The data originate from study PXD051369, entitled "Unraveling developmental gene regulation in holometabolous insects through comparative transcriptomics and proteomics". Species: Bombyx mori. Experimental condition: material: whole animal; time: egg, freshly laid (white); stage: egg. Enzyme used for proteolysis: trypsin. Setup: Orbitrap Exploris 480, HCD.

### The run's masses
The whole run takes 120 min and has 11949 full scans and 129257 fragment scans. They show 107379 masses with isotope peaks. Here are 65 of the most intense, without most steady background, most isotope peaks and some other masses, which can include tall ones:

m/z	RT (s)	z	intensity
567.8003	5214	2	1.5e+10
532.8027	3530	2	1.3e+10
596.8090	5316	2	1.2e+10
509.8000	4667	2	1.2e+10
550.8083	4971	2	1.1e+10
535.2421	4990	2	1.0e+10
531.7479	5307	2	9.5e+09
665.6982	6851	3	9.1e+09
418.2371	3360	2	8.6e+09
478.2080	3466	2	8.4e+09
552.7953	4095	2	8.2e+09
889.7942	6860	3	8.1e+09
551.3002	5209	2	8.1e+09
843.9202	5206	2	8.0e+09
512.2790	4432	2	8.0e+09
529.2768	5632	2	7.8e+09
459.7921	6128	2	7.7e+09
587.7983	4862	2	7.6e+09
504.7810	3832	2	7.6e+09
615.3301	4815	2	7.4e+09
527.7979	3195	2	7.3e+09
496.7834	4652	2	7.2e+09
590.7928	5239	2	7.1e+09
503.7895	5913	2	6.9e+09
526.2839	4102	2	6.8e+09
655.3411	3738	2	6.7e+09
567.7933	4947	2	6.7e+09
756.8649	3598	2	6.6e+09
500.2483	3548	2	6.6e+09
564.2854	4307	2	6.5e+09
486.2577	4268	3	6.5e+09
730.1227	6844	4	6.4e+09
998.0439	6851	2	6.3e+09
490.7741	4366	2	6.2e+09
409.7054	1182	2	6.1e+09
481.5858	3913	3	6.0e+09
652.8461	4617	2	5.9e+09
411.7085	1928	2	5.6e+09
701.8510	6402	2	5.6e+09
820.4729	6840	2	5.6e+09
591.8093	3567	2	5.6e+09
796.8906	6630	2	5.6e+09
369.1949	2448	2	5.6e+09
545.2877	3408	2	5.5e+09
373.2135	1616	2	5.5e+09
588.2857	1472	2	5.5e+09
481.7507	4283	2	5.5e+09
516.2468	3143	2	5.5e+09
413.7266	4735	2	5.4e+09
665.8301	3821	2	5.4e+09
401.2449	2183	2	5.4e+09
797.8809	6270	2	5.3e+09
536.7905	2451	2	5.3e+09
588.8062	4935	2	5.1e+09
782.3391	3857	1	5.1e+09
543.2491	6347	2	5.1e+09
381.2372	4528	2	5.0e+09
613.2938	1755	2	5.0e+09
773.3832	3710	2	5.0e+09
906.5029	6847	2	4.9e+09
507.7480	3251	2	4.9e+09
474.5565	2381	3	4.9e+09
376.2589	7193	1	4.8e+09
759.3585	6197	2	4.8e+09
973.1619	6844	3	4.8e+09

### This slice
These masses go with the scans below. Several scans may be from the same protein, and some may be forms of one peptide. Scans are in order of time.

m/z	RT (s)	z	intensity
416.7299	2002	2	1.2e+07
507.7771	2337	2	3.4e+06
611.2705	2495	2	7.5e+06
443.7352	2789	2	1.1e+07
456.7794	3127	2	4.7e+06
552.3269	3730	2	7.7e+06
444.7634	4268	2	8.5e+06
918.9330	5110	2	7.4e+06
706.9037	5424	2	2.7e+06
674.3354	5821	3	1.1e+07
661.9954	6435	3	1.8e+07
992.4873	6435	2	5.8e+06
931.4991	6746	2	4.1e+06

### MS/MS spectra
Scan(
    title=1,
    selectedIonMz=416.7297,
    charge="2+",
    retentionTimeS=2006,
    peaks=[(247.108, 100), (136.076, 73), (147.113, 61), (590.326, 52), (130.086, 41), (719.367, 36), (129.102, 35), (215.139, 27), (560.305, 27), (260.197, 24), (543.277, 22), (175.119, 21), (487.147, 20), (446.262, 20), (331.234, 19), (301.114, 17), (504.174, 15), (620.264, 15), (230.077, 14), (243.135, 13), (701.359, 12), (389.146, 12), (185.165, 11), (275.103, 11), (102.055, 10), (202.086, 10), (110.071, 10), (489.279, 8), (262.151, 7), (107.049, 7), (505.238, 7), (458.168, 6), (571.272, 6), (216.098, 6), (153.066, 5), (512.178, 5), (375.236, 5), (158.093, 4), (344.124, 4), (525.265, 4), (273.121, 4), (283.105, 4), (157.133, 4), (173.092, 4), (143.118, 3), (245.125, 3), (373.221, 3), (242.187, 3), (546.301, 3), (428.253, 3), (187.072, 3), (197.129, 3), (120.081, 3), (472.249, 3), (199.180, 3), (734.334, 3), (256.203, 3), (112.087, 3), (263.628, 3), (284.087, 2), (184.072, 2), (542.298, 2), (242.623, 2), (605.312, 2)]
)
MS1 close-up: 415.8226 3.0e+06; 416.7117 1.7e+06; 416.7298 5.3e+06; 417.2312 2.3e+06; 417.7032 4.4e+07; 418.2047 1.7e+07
Assignment: IETNISR (98%)
From: L-dopachrome isomerase (692890, Q2F5Y8)
Labelled peaks:
  102.055 E immonium
  112.087 R-NH3 immonium
  158.093 y1-NH3
  175.119 y1
  215.139 a2
  243.135 b2
  245.125 y2-NH3
  262.151 y2
  375.236 y3
  472.249 y4-NH3
  489.279 y4
  590.326 y5
  701.359 y6-H2O
  719.367 y6

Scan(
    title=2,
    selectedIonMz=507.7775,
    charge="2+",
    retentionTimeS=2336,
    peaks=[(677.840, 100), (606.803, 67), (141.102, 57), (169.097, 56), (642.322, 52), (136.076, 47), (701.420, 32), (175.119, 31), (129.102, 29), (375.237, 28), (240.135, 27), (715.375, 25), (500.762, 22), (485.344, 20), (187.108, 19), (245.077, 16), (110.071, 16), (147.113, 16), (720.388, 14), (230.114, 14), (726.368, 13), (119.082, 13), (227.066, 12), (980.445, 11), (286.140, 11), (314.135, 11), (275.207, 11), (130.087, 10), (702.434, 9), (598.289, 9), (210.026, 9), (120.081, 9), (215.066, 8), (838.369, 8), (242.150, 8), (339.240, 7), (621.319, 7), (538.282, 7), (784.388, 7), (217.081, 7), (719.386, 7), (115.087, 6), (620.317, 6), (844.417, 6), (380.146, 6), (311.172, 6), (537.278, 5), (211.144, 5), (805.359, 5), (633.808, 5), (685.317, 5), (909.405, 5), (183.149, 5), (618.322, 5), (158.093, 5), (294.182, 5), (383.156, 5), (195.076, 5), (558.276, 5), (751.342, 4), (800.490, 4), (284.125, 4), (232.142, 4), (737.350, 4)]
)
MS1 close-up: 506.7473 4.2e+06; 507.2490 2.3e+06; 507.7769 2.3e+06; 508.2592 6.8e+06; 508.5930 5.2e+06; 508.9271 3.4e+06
Assignment: [+42.0106]-GDVSEPIKK (90%)
From: Neurochondrin-like protein (A0A8R1WEC6)
Labelled peaks:
  129.102 y1-H2O
  130.087 y1-NH3
  147.113 y1
  215.066 b2
  275.207 y2
  286.140 a3
  314.135 b3
  383.156 b4-H2O
  485.344 y4
  701.420 y6
  800.490 y7
Likely also present: APAAPDREPGADSIR/3 at m/z 508.26, with b2 169.097, y1 175.119, b3 240.135, b4 311.172, y3 375.237, y6 618.322, y7 715.375, y8 844.417

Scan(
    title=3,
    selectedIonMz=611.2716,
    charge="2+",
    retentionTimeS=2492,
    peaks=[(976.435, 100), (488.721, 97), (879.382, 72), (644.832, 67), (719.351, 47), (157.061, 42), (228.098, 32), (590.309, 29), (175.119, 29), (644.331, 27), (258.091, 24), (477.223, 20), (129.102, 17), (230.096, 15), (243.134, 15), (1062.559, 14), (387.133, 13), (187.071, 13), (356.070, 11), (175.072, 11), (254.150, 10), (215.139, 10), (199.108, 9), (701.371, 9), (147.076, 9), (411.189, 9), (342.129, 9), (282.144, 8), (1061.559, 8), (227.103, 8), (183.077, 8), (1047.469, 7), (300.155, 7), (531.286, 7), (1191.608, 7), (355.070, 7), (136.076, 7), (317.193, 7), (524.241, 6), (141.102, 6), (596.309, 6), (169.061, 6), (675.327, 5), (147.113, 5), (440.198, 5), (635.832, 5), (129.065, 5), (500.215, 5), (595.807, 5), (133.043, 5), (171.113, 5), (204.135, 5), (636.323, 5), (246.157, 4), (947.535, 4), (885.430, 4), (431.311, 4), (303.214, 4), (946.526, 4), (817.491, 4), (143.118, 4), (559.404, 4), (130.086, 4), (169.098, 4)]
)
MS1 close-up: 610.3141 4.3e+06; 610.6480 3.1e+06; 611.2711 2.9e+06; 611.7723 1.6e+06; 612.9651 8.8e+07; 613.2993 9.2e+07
Assignment: SSAPC[+57.0215]ELC[+57.0215]AAR (99%)
From: ATPase ASNA1 homolog (101735717, A0A8R2AV96)
Labelled peaks:
  133.043 C(cam) immonium
  141.102 int(AP-CO)
  147.076 a2
  157.061 b2-H2O
  169.098 int(AP)
  175.072 b2
  175.119 y1
  215.139 int(EL-CO)
  228.098 b3-H2O
  230.096 int(PC[+57.0215]-CO)
  243.134 int(EL)
  246.157 y2
  258.091 int(PC[+57.0215])
  317.193 y3
  387.133 int(PC[+57.0215]E)
  440.198 y7++
  477.223 y4
  488.721 y8++
  500.215 int(PC[+57.0215]EL)
  524.241 y9++
  590.309 y5
  719.351 y6
  879.382 y7
  976.435 y8
  1047.469 y9

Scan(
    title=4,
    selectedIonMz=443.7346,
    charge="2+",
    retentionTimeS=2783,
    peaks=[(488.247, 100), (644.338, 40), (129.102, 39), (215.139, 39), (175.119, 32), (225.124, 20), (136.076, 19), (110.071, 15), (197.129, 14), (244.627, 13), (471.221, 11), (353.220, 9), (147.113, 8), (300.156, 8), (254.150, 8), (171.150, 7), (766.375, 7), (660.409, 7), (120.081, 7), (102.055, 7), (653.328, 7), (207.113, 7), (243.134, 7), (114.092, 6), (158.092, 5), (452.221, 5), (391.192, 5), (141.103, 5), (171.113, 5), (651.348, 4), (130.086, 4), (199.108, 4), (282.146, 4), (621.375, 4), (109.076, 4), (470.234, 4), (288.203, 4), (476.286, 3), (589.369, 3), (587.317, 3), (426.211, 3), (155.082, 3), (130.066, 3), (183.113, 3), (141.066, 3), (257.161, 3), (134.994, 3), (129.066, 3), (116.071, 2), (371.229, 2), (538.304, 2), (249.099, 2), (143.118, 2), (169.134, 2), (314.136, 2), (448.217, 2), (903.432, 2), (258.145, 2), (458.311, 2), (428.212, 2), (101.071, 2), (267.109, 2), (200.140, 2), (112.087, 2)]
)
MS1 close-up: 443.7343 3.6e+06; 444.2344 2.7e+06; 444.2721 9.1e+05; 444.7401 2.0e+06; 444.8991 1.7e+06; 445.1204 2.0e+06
Assignment: ELGVPTDR (99%)
From: L-dopachrome isomerase (692890, Q2F5Y8)
Labelled peaks:
  102.055 a1
  112.087 R-NH3 immonium
  143.118 int(LG-CO)
  158.092 y1-NH3
  169.134 int(VP-CO)
  171.113 int(LG)
  175.119 y1
  197.129 int(VP)
  199.108 int(PT)
  215.139 a2
  225.124 b2-H2O
  243.134 b2
  244.627 y4++
  254.150 int(GVP)
  282.146 b3-H2O
  300.156 b3
  314.136 int(PTD)
  391.192 y3
  470.234 y4-H2O
  471.221 y4-NH3
  488.247 y4
  587.317 y5
  644.338 y6

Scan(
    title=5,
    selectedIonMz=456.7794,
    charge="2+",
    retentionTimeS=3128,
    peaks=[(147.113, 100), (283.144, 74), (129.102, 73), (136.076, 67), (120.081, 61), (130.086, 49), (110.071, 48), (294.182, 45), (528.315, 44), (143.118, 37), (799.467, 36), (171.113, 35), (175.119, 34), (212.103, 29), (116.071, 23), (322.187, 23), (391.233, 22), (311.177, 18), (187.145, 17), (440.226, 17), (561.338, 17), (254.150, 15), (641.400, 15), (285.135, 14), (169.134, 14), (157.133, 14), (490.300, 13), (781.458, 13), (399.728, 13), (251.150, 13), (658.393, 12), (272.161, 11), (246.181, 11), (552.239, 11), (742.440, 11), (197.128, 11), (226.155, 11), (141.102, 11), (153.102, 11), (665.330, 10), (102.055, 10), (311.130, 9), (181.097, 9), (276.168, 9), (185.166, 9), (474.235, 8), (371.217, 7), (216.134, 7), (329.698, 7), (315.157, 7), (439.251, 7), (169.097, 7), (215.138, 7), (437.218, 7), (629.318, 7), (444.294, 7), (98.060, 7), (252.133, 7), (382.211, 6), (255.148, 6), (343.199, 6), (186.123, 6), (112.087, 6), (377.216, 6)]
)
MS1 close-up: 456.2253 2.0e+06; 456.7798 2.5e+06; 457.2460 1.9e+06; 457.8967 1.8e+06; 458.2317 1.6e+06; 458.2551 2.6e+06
Assignment: IGTLAPNVK (99%)
From: Neurochondrin-like protein (A0A8R1WEC6)
Labelled peaks:
  129.102 y1-H2O
  130.086 y1-NH3
  143.118 a2
  147.113 y1
  153.102 b2-H2O
  171.113 b2
  246.181 y2
  254.150 b3-H2O
  272.161 b3
  343.199 y3-NH3
  382.211 int(APNV)
  391.233 y8-H2O++
  528.315 y5
  641.400 y6
  742.440 y7
  781.458 y8-H2O
  799.467 y8

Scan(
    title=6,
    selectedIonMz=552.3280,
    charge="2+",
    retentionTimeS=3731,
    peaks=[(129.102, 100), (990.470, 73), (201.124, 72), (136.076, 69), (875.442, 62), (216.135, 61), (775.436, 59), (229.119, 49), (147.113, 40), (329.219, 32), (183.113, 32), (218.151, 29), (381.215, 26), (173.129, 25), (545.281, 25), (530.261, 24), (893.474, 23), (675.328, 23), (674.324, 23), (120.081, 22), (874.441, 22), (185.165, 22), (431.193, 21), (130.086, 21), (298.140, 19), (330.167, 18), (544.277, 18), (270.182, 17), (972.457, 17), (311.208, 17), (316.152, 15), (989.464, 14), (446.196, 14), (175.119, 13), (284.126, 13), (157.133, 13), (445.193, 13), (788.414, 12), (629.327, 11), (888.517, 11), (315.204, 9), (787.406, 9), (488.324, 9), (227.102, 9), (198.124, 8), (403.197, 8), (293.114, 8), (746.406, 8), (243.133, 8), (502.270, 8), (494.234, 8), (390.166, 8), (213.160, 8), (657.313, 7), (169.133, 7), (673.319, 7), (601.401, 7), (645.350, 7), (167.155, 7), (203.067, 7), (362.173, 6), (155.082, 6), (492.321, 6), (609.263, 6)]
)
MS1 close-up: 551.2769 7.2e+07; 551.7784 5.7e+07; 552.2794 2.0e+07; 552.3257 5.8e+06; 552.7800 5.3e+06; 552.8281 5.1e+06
Assignment: SKIPADFVVK (75%)
From: L-dopachrome isomerase (692890, Q2F5Y8), if the peptide is right
Labelled peaks:
  120.081 F immonium
  129.102 y1-H2O
  130.086 y1-NH3
  147.113 y1
  198.124 b2-H2O
  216.135 b2
  284.126 int(PAD)
  311.208 b3-H2O
  329.219 b3
  362.173 int(DFV)
  431.193 int(PADF)
  492.321 y4
  530.261 int(PADFV)
  629.327 int(PADFVV)
  775.436 y7
  888.517 y8
Likely also present: IDSLEYYAK/2 at m/z 551.28, with y2 218.151, b2 229.119, b3 316.152, y3 381.215, y4 544.277, y5 673.319

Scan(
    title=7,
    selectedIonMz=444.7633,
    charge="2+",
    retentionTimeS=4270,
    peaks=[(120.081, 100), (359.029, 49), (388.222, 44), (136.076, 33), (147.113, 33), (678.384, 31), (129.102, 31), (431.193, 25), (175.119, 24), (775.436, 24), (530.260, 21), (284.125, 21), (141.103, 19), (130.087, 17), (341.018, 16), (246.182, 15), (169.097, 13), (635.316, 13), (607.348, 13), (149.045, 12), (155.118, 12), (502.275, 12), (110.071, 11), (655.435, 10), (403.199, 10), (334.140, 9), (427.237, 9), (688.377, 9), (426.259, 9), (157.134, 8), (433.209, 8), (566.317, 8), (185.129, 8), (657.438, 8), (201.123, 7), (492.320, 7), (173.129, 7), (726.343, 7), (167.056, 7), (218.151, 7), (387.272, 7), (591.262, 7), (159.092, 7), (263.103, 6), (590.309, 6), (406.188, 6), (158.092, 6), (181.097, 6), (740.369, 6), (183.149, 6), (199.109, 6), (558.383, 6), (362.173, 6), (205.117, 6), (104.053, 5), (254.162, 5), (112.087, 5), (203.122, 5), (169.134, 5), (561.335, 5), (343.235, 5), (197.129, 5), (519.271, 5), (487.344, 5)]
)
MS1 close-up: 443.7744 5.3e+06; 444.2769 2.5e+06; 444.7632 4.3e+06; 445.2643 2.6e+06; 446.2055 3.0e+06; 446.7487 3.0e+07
Assignment: IPADFVVK (99%)
From: L-dopachrome isomerase (692890, Q2F5Y8)
Labelled peaks:
  120.081 F immonium
  129.102 y1-H2O
  130.087 y1-NH3
  147.113 y1
  183.149 a2
  246.182 y2
  284.125 int(PAD)
  334.140 int(ADF)
  362.173 int(DFV)
  388.222 y7++
  431.193 int(PADF)
  433.209 int(ADFV)
  492.320 y4
  530.260 int(PADFV)
  607.348 y5
  678.384 y6
  775.436 y7

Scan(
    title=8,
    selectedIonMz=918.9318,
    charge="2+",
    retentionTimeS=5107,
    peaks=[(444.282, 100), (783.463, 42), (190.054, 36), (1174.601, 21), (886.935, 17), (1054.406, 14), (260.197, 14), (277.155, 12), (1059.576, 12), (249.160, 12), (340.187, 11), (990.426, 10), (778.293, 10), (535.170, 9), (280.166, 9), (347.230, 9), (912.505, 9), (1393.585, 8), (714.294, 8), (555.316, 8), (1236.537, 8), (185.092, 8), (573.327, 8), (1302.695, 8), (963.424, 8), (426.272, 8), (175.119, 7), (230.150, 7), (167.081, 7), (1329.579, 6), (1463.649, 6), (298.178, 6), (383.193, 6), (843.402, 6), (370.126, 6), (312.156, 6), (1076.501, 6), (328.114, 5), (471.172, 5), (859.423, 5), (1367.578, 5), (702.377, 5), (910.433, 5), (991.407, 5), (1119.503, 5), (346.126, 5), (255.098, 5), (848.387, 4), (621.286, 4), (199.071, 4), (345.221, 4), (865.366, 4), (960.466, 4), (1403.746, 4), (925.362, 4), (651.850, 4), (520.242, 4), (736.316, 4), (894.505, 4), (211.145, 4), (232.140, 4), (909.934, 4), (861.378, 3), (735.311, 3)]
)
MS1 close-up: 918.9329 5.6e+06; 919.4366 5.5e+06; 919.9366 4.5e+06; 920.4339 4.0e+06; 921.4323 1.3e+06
Assignment: [+42.0106]-M[+15.9949]EDTKDFEPLEPSLK (99%)
From: ATPase ASNA1 homolog (101735717, A0A8R2AV96)
Labelled peaks:
  167.081 int(PS-H2O)
  185.092 int(PS)
  190.054 b1
  211.145 int(PL)
  230.150 int(TK)
  255.098 b2-CH4SO
  260.197 y2
  280.166 int(PSL-H2O)
  298.178 int(PSL)
  328.114 int(EDT-H2O)
  340.187 int(EPL)
  346.126 int(EDT)
  347.230 y3
  370.126 b3-CH4SO
  426.272 y4-H2O
  444.282 y4
  471.172 b4-CH4SO
  520.242 int(KDFE)
  535.170 b4
  555.316 y5-H2O
  573.327 y5
  651.850 y11++
  702.377 y12++
  714.294 b6-CH4SO
  778.293 b6
  783.463 y7
  886.935 precursor-CH4SO++
  909.934 precursor-H2O++
  910.433 precursor-H2O++ isotope
  912.505 y8
  925.362 b7
  1054.406 b8
  1059.576 y9
  1174.601 y10
  1302.695 y11
  1329.579 b11-CH4SO
  1393.585 b11
  1403.746 y12

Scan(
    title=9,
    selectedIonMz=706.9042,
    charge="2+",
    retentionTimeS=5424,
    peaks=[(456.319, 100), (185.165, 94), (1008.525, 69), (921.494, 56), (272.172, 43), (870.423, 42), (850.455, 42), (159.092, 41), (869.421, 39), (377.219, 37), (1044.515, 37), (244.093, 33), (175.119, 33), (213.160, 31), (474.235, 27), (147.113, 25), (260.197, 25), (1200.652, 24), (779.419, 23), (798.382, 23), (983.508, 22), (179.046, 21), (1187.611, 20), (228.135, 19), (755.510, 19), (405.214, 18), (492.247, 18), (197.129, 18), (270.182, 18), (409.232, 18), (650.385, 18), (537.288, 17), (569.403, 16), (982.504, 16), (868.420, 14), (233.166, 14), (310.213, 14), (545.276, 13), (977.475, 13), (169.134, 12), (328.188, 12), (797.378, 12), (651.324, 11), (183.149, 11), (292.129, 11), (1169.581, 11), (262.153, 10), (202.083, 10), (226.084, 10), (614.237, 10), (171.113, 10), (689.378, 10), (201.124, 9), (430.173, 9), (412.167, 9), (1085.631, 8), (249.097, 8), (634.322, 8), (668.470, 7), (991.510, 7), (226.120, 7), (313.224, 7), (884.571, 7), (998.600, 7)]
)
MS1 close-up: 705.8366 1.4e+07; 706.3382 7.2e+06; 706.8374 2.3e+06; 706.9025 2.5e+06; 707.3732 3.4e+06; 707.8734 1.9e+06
Assignment: LVDSNESVIPVLK (99%)
From: Neurochondrin-like protein (A0A8R1WEC6)
Labelled peaks:
  147.113 y1
  185.165 a2
  213.160 b2
  260.197 y2
  310.213 int(VIP)
  328.188 b3
  456.319 y4
  569.403 y5
  668.470 y6
  755.510 y7
  998.600 y9
  1085.631 y10
  1200.652 y11

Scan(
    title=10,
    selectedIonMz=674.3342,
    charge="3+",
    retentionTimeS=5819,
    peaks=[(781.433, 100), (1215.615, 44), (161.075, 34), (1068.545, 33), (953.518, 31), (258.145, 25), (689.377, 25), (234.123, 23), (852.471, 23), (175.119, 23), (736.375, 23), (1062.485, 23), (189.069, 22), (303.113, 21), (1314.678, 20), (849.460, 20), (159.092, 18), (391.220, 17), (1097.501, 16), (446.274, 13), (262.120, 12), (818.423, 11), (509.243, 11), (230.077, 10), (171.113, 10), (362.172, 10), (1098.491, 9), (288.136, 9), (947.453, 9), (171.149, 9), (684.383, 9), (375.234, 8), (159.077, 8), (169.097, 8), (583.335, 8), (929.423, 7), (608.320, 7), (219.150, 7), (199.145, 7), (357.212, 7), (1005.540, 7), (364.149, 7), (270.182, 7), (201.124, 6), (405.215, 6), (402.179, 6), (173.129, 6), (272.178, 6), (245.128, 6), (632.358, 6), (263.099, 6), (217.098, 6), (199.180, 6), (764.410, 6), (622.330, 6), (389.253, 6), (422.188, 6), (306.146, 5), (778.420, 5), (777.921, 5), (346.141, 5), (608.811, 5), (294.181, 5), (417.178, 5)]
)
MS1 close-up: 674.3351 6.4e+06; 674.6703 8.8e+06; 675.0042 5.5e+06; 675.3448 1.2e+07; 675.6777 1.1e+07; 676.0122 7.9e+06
Assignment: GMNFSAVVFDTAPTGHTLR (98%)
From: ATPase ASNA1 homolog (101735717, A0A8R2AV96)
Labelled peaks:
  159.077 int(SA)
  161.075 a2
  169.097 int(AP)
  171.113 int(AV)
  171.149 int(VV-CO)
  175.119 y1
  189.069 b2
  199.145 int(VV)
  234.123 int(NF-CO)
  258.145 int(SAV)
  262.120 int(NF)
  270.182 int(AVV)
  288.136 int(FSA-H2O)
  303.113 b3
  306.146 int(FSA)
  346.141 int(FDT-H2O)
  357.212 int(SAVV)
  362.172 int(VFD)
  364.149 int(FDT)
  389.253 y3
  391.220 y7++
  405.215 int(FSAV)
  583.335 y5
  684.383 y6
  764.410 y7-NH3
  781.433 y7
  852.471 y8
  953.518 y9
  1068.545 y10
  1215.615 y11
  1314.678 y12

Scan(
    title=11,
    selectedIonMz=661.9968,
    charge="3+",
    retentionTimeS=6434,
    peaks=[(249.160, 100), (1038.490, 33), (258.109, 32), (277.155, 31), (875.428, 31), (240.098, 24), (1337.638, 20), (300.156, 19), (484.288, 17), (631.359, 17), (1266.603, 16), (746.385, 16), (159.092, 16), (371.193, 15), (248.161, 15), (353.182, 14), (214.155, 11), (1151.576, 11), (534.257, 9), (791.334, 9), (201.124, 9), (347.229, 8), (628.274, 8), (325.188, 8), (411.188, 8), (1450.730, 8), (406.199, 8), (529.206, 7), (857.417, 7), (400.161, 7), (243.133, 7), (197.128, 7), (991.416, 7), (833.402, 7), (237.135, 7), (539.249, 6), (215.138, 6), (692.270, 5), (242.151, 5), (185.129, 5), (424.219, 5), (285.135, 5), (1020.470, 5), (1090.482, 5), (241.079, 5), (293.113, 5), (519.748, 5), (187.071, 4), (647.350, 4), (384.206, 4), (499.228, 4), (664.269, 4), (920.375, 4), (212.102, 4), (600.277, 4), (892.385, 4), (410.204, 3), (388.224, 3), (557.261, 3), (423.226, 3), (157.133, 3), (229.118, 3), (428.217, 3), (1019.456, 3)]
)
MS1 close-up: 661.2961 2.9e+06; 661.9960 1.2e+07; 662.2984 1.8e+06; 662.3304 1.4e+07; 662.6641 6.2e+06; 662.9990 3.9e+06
Assignment: YLEQIADLYEDFHVTK (99%)
From: ATPase ASNA1 homolog (101735717, A0A8R2AV96)
Labelled peaks:
  157.133 int(IA-CO)
  185.129 int(IA)
  187.071 int(AD)
  201.124 int(VT)
  214.155 int(QI-CO)
  215.138 int(LE-CO)
  229.118 int(DL)
  237.135 int(HV)
  240.098 int(EQ-H2O)
  242.151 int(QI)
  243.133 int(LE)
  248.161 y2
  249.160 a2
  258.109 int(EQ)
  277.155 b2
  285.135 int(FH)
  293.113 int(YE)
  300.156 int(IAD)
  347.229 y3
  353.182 int(LEQ-H2O)
  371.193 int(LEQ)
  384.206 int(FHV)
  400.161 int(DFH)
  406.199 b3
  428.217 int(QIAD)
  484.288 y4
  499.228 int(DFHV)
  519.748 y8++
  529.206 int(EDFH)
  534.257 b4
  631.359 y5
  746.385 y6
  833.402 b7
  857.417 y7-H2O
  875.428 y7
  1038.490 y8
  1151.576 y9
  1266.603 y10
  1337.638 y11
  1450.730 y12

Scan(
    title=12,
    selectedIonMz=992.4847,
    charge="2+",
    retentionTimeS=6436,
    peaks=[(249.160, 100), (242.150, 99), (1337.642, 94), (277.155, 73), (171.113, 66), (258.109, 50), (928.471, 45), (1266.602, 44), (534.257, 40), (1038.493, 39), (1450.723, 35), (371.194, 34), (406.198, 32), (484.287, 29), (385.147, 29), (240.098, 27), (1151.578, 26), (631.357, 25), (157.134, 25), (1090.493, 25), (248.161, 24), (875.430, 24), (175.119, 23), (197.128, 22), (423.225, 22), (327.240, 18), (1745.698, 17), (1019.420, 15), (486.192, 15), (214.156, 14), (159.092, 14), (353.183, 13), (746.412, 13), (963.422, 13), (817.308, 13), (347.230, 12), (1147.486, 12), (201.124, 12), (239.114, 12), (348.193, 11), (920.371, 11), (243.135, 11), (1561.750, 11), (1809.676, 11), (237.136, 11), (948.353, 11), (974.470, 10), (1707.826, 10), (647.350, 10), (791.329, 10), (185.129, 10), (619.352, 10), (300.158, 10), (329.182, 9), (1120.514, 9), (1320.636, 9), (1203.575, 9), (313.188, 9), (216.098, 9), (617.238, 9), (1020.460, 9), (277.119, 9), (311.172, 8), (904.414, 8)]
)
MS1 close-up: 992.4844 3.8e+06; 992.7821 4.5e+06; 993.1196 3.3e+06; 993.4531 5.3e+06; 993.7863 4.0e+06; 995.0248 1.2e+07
Same neutral mass as scan 11, in a different charge state and at about the same time. Recurring here: scan 11's y4, y5, y7, y8, y9, y10, y11 and y12.
Assignment: YLEQIADLYEDFHVTK (99%)
From: ATPase ASNA1 homolog (101735717, A0A8R2AV96)
Labelled peaks:
  157.134 int(IA-CO)
  185.129 int(IA)
  201.124 int(VT)
  214.156 int(QI-CO)
  237.136 int(HV)
  240.098 int(EQ-H2O)
  242.150 int(QI)
  243.135 int(LE)
  248.161 y2
  249.160 a2
  258.109 int(EQ)
  277.155 b2
  300.158 int(IAD)
  313.188 int(QIA)
  347.230 y3
  353.183 int(LEQ-H2O)
  371.194 int(LEQ)
  406.198 b3
  484.287 y4
  534.257 b4
  631.357 y5
  875.430 y7
  928.471 b8-H2O
  1038.493 y8
  1151.578 y9
  1266.602 y10
  1337.642 y11
  1450.723 y12
  1561.750 y13-NH3
  1707.826 y14

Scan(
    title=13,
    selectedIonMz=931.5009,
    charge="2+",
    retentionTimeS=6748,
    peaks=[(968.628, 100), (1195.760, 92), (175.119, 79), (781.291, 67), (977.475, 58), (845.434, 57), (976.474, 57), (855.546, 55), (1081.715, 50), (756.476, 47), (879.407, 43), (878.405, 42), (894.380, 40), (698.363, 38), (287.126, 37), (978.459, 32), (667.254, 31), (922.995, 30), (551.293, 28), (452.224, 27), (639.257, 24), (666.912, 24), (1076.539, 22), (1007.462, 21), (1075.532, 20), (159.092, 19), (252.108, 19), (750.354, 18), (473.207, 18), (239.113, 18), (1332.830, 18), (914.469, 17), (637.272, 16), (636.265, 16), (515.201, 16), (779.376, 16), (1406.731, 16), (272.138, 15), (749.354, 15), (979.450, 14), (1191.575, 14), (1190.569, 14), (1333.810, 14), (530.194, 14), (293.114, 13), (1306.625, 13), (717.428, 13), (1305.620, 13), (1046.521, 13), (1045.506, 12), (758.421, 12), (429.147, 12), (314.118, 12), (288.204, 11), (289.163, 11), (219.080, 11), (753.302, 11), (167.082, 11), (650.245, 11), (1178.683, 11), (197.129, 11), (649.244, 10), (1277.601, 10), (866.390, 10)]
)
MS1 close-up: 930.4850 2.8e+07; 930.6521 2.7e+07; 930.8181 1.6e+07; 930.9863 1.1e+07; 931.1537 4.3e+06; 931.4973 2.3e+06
Assignment: C[+39.9949]GIDTHNIIVNQLLLR (70%)
From: ATPase ASNA1 homolog (101735717, A0A8R2AV96), if the peptide is right
Labelled peaks:
  175.119 y1
  239.113 int(TH)
  252.108 int(HN)
  288.204 y2
  314.118 b3
  429.147 b4
  530.194 b5
  639.257 a6
  649.244 b6-H2O
  666.912 y11++
  667.254 b6
  717.428 y12++
  753.302 a7
  756.476 y6
  781.291 b7
  855.546 y7
  866.390 a8
  894.380 b8
  922.995 precursor-NH3++
  968.628 y8
  1007.462 b9
  1081.715 y9
  1195.760 y10
  1332.830 y11

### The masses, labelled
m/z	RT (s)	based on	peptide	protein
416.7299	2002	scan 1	IETNISR	L-dopachrome isomerase (Q2F5Y8)
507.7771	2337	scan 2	[+42.0106]-GDVSEPIKK	Neurochondrin-like protein (A0A8R1WEC6)
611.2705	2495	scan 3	SSAPC[+57.0215]ELC[+57.0215]AAR	ATPase ASNA1 homolog (A0A8R2AV96)
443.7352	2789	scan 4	ELGVPTDR	L-dopachrome isomerase (Q2F5Y8)
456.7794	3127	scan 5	IGTLAPNVK	Neurochondrin-like protein (A0A8R1WEC6)
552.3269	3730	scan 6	SKIPADFVVK (uncertain)	L-dopachrome isomerase (Q2F5Y8), if the peptide is right
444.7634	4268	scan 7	IPADFVVK	L-dopachrome isomerase (Q2F5Y8)
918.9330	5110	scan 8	[+42.0106]-M[+15.9949]EDTKDFEPLEPSLK	ATPase ASNA1 homolog (A0A8R2AV96)
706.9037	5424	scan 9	LVDSNESVIPVLK	Neurochondrin-like protein (A0A8R1WEC6)
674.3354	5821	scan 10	GMNFSAVVFDTAPTGHTLR	ATPase ASNA1 homolog (A0A8R2AV96)
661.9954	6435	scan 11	YLEQIADLYEDFHVTK	ATPase ASNA1 homolog (A0A8R2AV96)
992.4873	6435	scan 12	YLEQIADLYEDFHVTK	ATPase ASNA1 homolog (A0A8R2AV96)
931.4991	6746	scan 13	C[+39.9949]GIDTHNIIVNQLLLR (uncertain)	ATPase ASNA1 homolog (A0A8R2AV96), if the peptide is right

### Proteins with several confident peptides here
- Scans 1, 4 and 7: 3 peptides of L-dopachrome isomerase (692890, Q2F5Y8). These scans cover residues 6-12, 15-22 and 87-94 of its 119 residues. Scan 6 may belong here too.
- Scans 2, 5 and 9: 3 peptides of Neurochondrin-like protein (A0A8R1WEC6). These scans cover residues 2-10, 684-692 and 702-714 of its 737 residues.
- Scans 3, 8, 10, 11 and 12: 4 peptides of ATPase ASNA1 homolog (101735717, A0A8R2AV96). These scans cover residues 1-15, 144-162, 271-281 and 288-303 of its 335 residues. Scan 13 may belong here too.